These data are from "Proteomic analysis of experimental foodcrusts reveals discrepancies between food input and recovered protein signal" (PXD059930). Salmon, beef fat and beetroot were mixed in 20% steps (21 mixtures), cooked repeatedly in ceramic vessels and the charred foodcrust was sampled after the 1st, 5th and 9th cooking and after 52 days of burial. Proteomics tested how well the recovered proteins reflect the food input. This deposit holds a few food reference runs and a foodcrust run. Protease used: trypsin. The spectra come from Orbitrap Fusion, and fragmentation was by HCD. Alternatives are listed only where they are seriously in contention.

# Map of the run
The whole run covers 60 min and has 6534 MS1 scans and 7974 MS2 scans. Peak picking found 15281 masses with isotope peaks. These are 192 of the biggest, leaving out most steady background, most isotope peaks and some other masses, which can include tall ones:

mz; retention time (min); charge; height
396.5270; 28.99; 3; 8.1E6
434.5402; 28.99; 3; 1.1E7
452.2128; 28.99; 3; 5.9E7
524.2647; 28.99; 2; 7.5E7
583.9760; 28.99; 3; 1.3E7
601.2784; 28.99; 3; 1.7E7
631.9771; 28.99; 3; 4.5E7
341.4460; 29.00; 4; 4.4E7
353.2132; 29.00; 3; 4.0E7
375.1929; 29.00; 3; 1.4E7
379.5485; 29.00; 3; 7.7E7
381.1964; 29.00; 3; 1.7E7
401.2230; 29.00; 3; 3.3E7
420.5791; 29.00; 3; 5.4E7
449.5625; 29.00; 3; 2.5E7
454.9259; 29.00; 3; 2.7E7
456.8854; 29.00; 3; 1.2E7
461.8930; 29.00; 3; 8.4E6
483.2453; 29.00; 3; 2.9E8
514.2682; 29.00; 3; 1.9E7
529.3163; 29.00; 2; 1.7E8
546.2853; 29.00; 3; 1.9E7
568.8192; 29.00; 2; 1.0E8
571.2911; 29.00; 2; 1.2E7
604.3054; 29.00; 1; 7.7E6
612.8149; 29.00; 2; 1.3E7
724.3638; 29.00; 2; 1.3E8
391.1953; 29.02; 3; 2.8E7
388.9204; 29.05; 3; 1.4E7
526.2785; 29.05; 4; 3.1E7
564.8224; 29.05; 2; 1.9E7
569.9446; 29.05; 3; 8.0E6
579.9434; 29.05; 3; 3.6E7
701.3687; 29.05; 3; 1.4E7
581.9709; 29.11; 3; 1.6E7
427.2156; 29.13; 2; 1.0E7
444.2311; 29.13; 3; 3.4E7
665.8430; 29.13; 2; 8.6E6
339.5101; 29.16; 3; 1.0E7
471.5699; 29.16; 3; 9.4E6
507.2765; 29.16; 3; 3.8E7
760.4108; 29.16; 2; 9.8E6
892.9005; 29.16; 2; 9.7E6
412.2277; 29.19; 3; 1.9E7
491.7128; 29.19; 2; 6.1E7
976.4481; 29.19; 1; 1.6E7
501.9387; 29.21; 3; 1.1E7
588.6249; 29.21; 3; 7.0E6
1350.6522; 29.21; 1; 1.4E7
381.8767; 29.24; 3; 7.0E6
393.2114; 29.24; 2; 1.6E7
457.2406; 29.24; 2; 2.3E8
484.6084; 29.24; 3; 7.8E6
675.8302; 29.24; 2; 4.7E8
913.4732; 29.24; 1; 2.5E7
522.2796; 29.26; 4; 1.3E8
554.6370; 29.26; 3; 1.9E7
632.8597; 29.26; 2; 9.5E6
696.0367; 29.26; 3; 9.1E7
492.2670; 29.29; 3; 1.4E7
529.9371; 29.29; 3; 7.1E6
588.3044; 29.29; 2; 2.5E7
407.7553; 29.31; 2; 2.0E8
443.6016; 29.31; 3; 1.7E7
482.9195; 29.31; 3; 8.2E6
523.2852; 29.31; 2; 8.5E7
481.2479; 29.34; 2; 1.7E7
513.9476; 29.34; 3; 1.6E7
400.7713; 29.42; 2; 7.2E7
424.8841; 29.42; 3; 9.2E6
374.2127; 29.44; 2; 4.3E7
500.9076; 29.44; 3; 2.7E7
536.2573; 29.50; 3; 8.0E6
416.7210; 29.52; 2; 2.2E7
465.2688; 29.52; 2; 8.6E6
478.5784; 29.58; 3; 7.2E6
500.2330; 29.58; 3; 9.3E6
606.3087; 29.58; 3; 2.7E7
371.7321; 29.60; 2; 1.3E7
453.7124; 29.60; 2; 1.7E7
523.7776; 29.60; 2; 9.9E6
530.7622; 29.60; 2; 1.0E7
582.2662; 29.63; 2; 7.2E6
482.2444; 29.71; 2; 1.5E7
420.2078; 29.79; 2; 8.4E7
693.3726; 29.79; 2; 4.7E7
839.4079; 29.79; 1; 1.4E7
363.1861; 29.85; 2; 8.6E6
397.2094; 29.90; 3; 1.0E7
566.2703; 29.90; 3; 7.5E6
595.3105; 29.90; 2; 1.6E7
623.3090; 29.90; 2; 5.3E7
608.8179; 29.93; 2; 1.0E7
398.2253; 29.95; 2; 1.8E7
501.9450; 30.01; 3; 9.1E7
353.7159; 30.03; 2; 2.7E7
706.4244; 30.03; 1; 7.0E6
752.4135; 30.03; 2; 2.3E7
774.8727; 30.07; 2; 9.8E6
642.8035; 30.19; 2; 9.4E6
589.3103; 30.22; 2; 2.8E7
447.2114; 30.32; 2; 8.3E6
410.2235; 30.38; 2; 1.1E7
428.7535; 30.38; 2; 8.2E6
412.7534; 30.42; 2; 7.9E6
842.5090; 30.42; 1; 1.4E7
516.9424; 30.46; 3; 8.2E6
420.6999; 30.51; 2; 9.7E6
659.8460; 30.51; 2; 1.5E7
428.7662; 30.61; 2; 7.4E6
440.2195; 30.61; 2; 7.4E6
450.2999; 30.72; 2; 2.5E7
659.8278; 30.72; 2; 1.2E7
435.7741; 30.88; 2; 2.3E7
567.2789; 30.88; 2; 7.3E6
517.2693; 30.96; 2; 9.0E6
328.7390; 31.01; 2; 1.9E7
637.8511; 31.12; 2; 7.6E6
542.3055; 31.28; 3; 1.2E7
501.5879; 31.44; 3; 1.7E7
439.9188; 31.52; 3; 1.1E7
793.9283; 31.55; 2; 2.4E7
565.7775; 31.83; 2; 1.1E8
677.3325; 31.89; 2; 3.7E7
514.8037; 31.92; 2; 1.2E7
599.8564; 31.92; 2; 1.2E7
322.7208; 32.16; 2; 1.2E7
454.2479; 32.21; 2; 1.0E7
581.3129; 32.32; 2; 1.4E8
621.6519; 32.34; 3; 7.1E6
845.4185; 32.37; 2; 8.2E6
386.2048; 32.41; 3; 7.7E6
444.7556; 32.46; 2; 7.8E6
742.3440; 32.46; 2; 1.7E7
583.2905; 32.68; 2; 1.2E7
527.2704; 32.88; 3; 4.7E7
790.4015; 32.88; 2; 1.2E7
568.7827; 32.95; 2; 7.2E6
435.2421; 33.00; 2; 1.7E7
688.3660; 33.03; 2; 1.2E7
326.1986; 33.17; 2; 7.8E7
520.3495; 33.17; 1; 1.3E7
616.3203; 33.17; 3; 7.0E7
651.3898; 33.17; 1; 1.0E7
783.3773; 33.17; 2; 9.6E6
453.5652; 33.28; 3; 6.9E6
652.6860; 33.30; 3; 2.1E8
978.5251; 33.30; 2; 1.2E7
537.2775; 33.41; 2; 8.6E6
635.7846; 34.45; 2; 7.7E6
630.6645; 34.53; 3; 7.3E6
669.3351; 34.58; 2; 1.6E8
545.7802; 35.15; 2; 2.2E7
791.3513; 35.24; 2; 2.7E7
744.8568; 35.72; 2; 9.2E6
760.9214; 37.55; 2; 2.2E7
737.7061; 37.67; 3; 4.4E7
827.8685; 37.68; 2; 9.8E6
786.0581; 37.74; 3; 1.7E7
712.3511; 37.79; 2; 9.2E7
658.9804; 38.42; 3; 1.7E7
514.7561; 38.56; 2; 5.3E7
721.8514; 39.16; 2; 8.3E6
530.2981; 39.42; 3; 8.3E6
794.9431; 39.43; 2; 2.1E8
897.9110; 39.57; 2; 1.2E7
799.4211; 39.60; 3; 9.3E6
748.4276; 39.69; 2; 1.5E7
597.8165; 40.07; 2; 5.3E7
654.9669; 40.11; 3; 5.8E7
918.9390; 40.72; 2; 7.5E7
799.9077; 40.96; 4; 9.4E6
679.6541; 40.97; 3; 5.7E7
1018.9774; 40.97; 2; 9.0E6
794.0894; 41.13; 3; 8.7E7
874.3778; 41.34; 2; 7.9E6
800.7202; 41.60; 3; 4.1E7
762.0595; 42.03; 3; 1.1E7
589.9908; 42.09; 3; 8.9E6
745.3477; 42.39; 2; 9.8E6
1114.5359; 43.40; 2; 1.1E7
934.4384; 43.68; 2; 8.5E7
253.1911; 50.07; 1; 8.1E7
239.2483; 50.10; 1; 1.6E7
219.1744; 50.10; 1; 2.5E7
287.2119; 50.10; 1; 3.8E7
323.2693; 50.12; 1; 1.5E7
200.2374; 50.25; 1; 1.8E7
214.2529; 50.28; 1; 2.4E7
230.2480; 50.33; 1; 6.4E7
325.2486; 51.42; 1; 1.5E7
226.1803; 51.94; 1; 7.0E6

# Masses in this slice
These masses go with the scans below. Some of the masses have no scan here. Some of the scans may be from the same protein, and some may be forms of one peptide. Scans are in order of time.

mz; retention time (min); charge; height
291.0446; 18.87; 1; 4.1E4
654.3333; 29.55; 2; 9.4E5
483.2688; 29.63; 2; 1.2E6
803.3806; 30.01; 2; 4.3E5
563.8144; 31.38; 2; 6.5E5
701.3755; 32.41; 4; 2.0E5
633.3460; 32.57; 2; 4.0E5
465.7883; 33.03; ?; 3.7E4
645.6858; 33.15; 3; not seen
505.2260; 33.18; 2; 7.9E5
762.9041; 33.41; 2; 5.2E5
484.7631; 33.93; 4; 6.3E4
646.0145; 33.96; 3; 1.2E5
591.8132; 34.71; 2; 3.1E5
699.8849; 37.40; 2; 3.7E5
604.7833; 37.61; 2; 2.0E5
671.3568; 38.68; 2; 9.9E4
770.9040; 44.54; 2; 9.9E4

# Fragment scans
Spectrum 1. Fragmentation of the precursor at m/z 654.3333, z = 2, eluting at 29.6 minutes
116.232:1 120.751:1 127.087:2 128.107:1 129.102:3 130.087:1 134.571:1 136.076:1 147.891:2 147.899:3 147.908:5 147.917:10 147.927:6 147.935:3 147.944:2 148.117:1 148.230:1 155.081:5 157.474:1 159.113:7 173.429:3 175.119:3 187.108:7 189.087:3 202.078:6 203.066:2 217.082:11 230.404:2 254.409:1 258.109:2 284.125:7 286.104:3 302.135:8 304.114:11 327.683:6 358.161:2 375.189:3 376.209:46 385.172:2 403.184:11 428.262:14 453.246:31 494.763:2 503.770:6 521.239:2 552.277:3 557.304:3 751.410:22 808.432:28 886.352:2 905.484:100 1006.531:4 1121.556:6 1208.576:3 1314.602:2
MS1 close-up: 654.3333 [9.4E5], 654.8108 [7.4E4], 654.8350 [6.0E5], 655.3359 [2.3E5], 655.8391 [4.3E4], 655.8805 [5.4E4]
Top hit: VSDTPGPPEGPVR (99%)
Protein: Titin isoform X1 (ttn.2, A0A1S3PNJ9, Salmo salar)
Ions assigned: 905.484: y9, 376.209: y7++, 453.246: y9++, 808.432: y8, 751.410: y7, 428.262: y4, 304.114: int SDT, 403.184: b4, 217.082: int DT, 302.135: b3, 187.108: b2, 159.113: a2, 284.125: b3-H2O, 503.770: y10++, 327.683: y6++, 1121.556: y11, 155.081: int PG, 1006.531: y10, 375.189: a4, 189.087: int DT-CO, 552.277: y11-H2O++, 286.104: int SDT-H2O, 557.304: y5, 175.119: y1, 385.172: b4-H2O, 203.066: int SD, 494.763: y10-H2O++, 127.087: int PG-CO

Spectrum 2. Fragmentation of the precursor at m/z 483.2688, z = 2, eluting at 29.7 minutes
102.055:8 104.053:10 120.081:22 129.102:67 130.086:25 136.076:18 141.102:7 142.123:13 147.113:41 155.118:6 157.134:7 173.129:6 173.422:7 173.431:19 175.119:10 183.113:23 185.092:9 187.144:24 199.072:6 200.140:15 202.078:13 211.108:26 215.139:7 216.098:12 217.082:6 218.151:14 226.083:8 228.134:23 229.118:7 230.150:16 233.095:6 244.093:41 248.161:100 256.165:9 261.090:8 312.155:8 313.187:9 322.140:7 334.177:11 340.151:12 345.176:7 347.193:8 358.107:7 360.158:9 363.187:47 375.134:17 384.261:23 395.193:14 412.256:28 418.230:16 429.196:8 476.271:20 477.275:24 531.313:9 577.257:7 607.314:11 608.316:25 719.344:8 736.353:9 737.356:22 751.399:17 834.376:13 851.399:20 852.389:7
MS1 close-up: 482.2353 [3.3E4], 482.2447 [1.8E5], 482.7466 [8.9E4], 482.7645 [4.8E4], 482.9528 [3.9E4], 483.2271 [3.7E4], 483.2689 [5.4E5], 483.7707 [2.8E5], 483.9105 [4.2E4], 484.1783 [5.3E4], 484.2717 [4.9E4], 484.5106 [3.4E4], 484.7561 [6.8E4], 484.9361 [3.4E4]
Top hit: ITGYIAEAK (95%)
Protein: Titin isoform X1 (ttn.2, A0A1S3PNJ9, Salmo salar)
Ions assigned: 129.102: y1-H2O, 147.113: y1, 130.086: y1-NH3, 187.144: a2, 136.076: Y immonium, 751.399: y7, 418.230: y4, 200.140: y2-H2O, 218.151: y2, 531.313: y5, 102.055: E immonium, 347.193: y3, 215.139: b2
Likely co-fragmented peptide: INEMLDTK (2+), giving 228.134: b2, 248.161: y2, 363.187: y3, 476.271: y4, 607.314: y5, 736.353: y6

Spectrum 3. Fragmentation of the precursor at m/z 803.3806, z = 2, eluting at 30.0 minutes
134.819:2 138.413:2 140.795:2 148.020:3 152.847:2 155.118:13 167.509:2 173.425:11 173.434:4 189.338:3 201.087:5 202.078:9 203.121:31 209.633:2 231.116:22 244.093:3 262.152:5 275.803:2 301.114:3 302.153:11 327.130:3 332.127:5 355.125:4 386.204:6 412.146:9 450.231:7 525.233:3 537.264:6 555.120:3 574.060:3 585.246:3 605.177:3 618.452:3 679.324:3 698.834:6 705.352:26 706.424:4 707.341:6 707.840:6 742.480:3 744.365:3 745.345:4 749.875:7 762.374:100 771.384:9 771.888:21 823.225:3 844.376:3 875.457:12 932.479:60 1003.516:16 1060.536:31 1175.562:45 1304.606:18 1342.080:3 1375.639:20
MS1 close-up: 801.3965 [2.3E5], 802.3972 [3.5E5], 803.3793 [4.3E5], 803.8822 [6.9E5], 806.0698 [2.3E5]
Top hit: VMAEN(deam)GAGIGPASSTSR (99%)
Protein: Titin isoform X1 (ttn.2, A0A1S3PNJ9, Salmo salar)
Ions assigned: 762.374: y8, 932.479: y10, 1175.562: y13, 1060.536: y12, 203.121: a2, 705.352: y7, 231.116: b2, 1375.639: y15, 1304.606: y14, 1003.516: y11, 875.457: y9, 302.153: b3, 450.231: y4, 537.264: y5, 201.087: int AE, 262.152: y2, 332.127: int MAE, 745.345: y8-NH3, 679.324: y15-H2O++, 301.114: int N(deam)GAG, 744.365: y8-H2O, 244.093: int N(deam)GA

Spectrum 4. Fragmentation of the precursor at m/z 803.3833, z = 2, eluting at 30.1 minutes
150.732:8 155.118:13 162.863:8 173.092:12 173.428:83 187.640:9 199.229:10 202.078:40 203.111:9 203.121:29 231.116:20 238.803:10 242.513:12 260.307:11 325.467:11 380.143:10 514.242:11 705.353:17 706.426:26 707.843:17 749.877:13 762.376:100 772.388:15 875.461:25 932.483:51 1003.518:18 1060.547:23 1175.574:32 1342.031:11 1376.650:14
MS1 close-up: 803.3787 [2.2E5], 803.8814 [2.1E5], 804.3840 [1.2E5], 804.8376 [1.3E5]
The same precursor as scan 3 and at about the same time. Shared peaks include scan 3's b2, y7, y8, y9, y10, y11, y12 and y13.
Top hit: VMAEN(deam)GAGIGPASSTSR (90%)
Protein: Titin isoform X1 (ttn.2, A0A1S3PNJ9, Salmo salar)
Ions assigned: 762.376: y8, 932.483: y10, 1175.574: y13, 203.121: a2, 875.461: y9, 1060.547: y12, 231.116: b2, 1003.518: y11, 705.353: y7

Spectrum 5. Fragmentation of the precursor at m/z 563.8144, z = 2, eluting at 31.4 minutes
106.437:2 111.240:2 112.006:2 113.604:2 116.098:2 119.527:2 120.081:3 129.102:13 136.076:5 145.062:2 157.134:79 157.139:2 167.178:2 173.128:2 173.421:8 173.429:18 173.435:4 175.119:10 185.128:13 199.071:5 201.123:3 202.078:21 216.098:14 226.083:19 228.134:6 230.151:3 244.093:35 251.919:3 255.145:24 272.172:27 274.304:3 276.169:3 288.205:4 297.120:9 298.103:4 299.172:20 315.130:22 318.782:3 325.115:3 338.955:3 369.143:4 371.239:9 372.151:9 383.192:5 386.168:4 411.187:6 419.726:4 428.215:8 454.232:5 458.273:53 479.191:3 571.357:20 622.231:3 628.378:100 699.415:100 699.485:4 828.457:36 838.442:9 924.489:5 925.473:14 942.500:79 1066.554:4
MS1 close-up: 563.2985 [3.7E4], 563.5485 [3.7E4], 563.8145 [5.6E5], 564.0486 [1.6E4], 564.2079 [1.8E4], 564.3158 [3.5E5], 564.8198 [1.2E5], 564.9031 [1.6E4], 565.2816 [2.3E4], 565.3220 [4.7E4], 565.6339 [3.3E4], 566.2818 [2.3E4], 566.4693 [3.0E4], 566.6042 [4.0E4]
Top hit: AINEAGISVPR (99%)
Protein: Titin isoform X1 (ttn.2, A0A1S3PNJ9, Salmo salar)
Ions assigned: 628.378: y6, 699.415: y7, 942.500: y9, 157.134: a2, 458.273: y4, 828.457: y8, 244.093: int NE, 272.172: y2, 255.145: y2-NH3, 315.130: int NEA, 571.357: y5, 299.172: b3, 226.083: int NE-H2O, 216.098: int NE-CO, 925.473: y9-NH3, 185.128: b2, 175.119: y1, 371.239: y3, 372.151: int NEAG, 297.120: int NEA-H2O, 428.215: b4, 228.134: int IN, 411.187: b4-NH3, 924.489: y9-H2O, 201.123: int IS, 173.128: int IS-CO

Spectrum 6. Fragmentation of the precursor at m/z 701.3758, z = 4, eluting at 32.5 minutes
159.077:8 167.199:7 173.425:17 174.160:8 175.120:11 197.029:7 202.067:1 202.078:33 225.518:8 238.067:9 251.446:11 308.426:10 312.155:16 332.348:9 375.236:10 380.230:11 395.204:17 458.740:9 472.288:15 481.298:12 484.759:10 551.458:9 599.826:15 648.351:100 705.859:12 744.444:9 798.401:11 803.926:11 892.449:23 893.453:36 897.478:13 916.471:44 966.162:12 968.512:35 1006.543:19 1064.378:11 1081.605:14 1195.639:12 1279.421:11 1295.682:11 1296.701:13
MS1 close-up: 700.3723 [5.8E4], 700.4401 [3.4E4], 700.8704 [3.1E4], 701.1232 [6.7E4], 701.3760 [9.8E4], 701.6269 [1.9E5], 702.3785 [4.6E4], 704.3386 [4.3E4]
Top hit: ASEASRPVVALNPVDPPGKPEVTDVTR picked at isotope +1 (90%)
Protein: Titin isoform X1 (ttn.2, A0A1S3PNJ9, Salmo salar)
Ions assigned: 648.351: y12++, 916.471: y8, 968.512: b10, 312.155: int PVD, 599.826: y11++, 1081.605: b11, 897.478: b9, 1195.639: b12, 705.859: y13++, 380.230: int PPGK, 175.120: y1, 1295.682: y12, 803.926: y15++, 798.401: b8, 484.759: b10++, 375.236: y3, 458.740: y8++, 159.077: b2

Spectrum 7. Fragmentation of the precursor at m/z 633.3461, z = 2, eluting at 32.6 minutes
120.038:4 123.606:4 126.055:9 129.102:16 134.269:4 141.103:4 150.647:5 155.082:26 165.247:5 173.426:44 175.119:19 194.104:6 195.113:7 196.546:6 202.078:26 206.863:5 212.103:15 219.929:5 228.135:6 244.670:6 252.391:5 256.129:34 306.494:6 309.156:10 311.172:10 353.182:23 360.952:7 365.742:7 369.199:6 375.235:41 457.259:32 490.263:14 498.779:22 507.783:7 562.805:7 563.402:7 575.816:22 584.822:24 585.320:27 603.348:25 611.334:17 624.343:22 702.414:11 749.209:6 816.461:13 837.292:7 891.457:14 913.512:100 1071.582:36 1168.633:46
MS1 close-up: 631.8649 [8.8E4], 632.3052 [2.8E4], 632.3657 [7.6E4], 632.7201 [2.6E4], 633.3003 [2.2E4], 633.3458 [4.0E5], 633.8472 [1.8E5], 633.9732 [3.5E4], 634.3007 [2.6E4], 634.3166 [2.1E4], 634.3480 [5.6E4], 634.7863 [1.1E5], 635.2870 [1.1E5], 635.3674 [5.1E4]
Top hit: PPGTPNVIDVTR (99%)
Protein: Titin isoform X1 (ttn.2, A0A1S3PNJ9, Salmo salar)
Ions assigned: 913.512: y8, 1168.633: y11, 375.235: y3, 1071.582: y10, 256.129: int PGT, 457.259: y8++, 585.320: y11++ isotope, 155.082: int PG, 603.348: y5, 584.822: y11++, 353.182: b4, 575.816: y11-H2O++, 624.343: parent-H2O++, 498.779: y9-H2O++, 175.119: y1, 212.103: int PN, 490.263: y4, 891.457: b9, 816.461: y7, 702.414: y6, 311.172: int PNV, 507.783: y9++, 195.113: b2

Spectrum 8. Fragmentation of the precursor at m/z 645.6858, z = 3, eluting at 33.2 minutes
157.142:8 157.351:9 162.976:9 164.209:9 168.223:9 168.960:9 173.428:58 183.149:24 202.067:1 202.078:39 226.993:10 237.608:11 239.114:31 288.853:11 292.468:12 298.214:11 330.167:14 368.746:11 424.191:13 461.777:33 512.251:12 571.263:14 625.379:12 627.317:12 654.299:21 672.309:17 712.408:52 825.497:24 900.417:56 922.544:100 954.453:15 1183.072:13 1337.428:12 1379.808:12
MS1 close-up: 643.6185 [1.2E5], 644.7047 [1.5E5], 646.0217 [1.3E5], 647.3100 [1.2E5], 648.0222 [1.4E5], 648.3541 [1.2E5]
Top hit: THNAFTIDIPISGRPAPK (99%)
Protein: Titin isoform X1 (ttn.2, A0A1S3PNJ9, Salmo salar)
Ions assigned: 922.544: y9, 900.417: b8, 712.408: y7, 461.777: y9++, 239.114: b2, 825.497: y8, 654.299: b6-H2O, 672.309: b6, 330.167: int TID, 571.263: b5, 424.191: b4, 625.379: y6

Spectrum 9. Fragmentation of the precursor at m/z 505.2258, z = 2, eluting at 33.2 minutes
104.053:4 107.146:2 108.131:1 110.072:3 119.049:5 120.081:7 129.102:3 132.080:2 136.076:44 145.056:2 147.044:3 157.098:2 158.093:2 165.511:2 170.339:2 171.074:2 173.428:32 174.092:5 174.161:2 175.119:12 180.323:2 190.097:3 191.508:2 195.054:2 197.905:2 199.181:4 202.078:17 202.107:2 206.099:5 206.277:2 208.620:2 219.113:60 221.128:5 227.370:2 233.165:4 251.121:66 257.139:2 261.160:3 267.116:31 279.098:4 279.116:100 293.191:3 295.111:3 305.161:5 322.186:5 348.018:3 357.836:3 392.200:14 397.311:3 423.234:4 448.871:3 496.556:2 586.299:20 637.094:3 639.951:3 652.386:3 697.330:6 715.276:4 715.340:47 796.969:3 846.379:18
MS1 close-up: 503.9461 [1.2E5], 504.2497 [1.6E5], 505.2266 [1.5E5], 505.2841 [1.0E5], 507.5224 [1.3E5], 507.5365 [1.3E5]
Top hit: YMEYTFR (99%)
Protein: Titin isoform X1 (ttn.2, A0A1S3PNJ9, Salmo salar)
Ions assigned: 715.340: y5, 136.076: Y immonium, 267.116: a2, 586.299: y4, 846.379: y6, 175.119: y1, 120.081: F immonium, 697.330: y5-H2O, 305.161: y2-NH3, 322.186: y2, 423.234: y3, 104.053: M immonium, 295.111: b2, 158.093: y1-NH3

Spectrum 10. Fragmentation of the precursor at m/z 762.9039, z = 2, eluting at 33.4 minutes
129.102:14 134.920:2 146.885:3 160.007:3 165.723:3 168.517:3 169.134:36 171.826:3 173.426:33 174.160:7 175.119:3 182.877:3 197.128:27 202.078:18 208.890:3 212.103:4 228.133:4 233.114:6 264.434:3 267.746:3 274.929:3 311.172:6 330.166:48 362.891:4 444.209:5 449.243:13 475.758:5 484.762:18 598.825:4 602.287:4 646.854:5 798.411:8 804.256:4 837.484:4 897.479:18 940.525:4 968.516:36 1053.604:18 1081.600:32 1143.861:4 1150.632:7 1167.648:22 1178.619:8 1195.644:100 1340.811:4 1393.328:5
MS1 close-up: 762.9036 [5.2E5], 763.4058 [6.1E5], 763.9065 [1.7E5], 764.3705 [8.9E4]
Top hit: ASEASRPVVALNPVD (98%)
Protein: Titin isoform X1 (ttn.2, A0A1S3PNJ9, Salmo salar)
Ions assigned: 1195.644: b12, 330.166: y3, 968.516: b10, 169.134: int PV-CO, 1081.600: b11, 197.128: int PV, 1167.648: a12, 1053.604: a11, 897.479: b9, 484.762: b10++, 449.243: b9++, 798.411: b8, 1178.619: b12-NH3, 233.114: y2, 311.172: int NPV, 444.209: y4, 646.854: b13++, 475.758: b10-H2O++, 602.287: b6, 212.103: int NP, 228.133: int LN, 940.525: a10

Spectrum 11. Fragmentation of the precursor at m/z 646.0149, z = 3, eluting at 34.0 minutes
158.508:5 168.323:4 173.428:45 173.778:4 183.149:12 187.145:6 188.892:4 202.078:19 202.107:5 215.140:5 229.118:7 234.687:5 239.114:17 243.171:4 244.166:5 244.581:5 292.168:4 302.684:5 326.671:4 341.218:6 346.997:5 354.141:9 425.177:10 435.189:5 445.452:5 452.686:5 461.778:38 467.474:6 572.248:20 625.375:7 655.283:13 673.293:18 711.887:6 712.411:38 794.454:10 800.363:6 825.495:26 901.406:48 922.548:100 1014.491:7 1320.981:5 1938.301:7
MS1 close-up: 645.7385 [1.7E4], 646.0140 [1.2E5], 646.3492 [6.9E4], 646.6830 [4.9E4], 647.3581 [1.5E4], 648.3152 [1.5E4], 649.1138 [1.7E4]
Top hit: THDAFTIDIPISGRPAPK (99%)
Protein: Titin isoform X1 (ttn.2, A0A1S3PNJ9, Salmo salar) (or a close relative)
Ions assigned: 922.548: y9, 901.406: b8, 461.778: y9++, 712.411: y7, 825.495: y8, 572.248: b5, 673.293: b6, 239.114: b2, 655.283: b6-H2O, 425.177: b4, 354.141: b3, 229.118: int ID, 625.375: y6, 1014.491: b9, 187.145: int TI-CO, 244.166: y2, 215.140: int TI, 435.189: int DAFT

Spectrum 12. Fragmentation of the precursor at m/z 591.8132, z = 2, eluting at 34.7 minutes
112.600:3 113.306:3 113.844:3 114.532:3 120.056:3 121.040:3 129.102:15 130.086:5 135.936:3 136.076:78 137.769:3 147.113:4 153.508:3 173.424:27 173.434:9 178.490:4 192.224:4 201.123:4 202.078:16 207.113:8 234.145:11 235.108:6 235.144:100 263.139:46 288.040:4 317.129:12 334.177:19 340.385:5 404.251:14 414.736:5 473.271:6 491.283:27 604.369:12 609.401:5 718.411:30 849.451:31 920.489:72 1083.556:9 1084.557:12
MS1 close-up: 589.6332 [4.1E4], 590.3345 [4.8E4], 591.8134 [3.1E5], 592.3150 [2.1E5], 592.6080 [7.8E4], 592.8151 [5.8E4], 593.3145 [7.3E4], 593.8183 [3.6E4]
Top hit: VYAMNISGLSK (99%)
Protein: Titin isoform X1 (ttn.2, A0A1S3PNJ9, Salmo salar)
Ions assigned: 235.144: a2, 136.076: Y immonium, 920.489: y9, 263.139: b2, 849.451: y8, 718.411: y7, 491.283: y5, 334.177: b3, 129.102: y1-H2O, 404.251: y4, 604.369: y6, 317.129: int AMN, 1084.557: y10 isotope, 234.145: y2, 1083.556: y10, 207.113: int YA-CO, 473.271: y5-H2O, 235.108: int YA, 130.086: y1-NH3, 147.113: y1, 201.123: int IS

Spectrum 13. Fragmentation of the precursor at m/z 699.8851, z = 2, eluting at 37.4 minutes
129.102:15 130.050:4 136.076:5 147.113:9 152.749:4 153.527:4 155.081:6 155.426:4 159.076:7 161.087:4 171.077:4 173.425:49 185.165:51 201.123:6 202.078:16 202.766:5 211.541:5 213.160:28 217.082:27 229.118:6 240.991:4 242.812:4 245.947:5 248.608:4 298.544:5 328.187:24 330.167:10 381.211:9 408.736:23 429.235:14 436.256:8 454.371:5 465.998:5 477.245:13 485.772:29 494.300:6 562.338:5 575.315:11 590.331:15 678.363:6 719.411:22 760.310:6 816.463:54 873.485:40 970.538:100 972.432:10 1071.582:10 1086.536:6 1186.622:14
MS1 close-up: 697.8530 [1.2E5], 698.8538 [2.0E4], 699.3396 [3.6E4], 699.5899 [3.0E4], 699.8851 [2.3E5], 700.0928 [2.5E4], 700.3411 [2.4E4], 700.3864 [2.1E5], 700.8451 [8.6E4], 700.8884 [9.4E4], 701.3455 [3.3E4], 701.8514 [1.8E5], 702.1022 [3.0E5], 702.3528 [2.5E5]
Top hit: VLDTPGPPGAISFK (99%)
Protein: Titin isoform X1 (ttn.2, A0A1S3PNJ9, Salmo salar)
Ions assigned: 970.538: y10, 816.463: y8, 185.165: a2, 873.485: y9, 485.772: y10++, 213.160: b2, 217.082: int DT, 328.187: b3, 408.736: y8++, 719.411: y7, 129.102: y1-H2O, 429.235: b4, 1186.622: y12, 477.245: int PGPPGA, 1071.582: y11, 330.167: int LDT, 381.211: y3, 147.113: y1, 436.256: int PPGAI, 155.081: int PG, 201.123: int IS, 494.300: y4, 229.118: int LD

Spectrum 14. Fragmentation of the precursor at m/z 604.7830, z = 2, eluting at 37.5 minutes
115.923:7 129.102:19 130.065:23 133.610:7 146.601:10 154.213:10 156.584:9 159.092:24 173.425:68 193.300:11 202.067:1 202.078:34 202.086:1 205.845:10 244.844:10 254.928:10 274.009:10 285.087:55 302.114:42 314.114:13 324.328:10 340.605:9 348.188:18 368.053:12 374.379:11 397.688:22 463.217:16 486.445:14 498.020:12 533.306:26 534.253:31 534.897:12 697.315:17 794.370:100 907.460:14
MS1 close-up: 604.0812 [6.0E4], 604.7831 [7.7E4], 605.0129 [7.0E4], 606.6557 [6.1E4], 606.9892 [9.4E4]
Top hit: WDLPYADGGSK (99%)
Protein: Titin isoform X1 (ttn.2, A0A1S3PNJ9, Salmo salar)
Ions assigned: 794.370: y8, 302.114: b2, 534.253: y6, 159.092: W immonium, 397.688: y8++, 129.102: y1-H2O, 348.188: y4, 697.315: y7, 463.217: y5, 907.460: y9

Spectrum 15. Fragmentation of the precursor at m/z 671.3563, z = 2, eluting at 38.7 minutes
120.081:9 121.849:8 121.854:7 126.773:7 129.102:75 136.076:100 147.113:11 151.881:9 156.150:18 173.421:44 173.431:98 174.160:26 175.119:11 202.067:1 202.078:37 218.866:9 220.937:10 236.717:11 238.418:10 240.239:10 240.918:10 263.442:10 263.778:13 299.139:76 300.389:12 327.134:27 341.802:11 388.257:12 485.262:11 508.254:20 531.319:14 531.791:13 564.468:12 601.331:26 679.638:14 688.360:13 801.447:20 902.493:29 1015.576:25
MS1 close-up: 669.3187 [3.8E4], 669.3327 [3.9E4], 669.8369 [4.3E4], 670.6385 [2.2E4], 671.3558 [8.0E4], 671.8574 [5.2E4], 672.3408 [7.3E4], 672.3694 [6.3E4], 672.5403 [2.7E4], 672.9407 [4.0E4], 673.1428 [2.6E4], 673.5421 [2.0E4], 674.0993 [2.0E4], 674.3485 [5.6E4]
Top hit: YYLTLDNAAGLK (98%)
Protein: Titin isoform X1 (ttn.2, A0A1S3PNJ9, Salmo salar)
Ions assigned: 136.076: Y immonium, 299.139: a2, 129.102: y1-H2O, 902.493: y9, 327.134: b2, 1015.576: y10, 801.447: y8, 688.360: y7, 388.257: y4, 147.113: y1

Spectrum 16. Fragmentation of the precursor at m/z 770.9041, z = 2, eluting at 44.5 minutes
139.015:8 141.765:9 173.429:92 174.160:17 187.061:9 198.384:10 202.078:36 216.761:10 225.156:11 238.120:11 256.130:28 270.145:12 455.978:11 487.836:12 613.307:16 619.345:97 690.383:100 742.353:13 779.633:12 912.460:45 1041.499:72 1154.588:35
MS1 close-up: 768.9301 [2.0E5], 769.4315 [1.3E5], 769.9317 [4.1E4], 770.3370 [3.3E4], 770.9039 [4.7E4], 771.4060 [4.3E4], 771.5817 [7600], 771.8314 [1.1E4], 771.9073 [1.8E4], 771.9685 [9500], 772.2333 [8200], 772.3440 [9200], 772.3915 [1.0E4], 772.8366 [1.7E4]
Top hit: VSSLIEGLEYQFR (90%)
Protein: Titin isoform X1 (ttn.2, A0A1S3PNJ9, Salmo salar)
Ions assigned: 1041.499: y8, 912.460: y7, 1154.588: y9, 256.130: b3-H2O, 613.307: y4, 742.353: y5

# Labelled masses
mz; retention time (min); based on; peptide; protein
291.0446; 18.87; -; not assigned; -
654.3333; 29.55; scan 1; VSDTPGPPEGPVR; ttn.2
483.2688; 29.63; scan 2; ITGYIAEAK; ttn.2
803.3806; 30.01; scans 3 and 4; VMAEN(deam)GAGIGPASSTSR; ttn.2
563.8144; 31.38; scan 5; AINEAGISVPR; ttn.2
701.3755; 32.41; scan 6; ASEASRPVVALNPVDPPGKPEVTDVTR picked at isotope +1; ttn.2
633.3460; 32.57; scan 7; PPGTPNVIDVTR; ttn.2
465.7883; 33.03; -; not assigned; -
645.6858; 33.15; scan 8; THNAFTIDIPISGRPAPK; ttn.2
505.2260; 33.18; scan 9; YMEYTFR; ttn.2
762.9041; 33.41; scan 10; ASEASRPVVALNPVD; ttn.2
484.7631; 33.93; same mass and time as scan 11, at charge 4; THDAFTIDIPISGRPAPK; ttn.2 (or a close relative)
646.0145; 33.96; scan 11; THDAFTIDIPISGRPAPK; ttn.2 (or a close relative)
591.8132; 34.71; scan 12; VYAMNISGLSK; ttn.2
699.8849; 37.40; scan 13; VLDTPGPPGAISFK; ttn.2
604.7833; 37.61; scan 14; WDLPYADGGSK; ttn.2
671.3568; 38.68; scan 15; YYLTLDNAAGLK; ttn.2
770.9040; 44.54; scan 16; VSSLIEGLEYQFR; ttn.2

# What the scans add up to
- Scans 1, 2, 3, 4, 5, 6, 7, 8, 9, 10, 11, 12, 13, 14, 15 and 16: 15 peptides of Titin isoform X1 (ttn.2, A0A1S3PNJ9, Salmo salar). These scans cover residues 26306-26317, 26495-26507, 26674-26690, 26892-26905, 27024-27032, 27067-27077, 27108-27125, 27165-27176, 27255-27261, 27308-27318 and 27349-27399 of its 31676 residues. 1 of the peptides could also come from a close relative.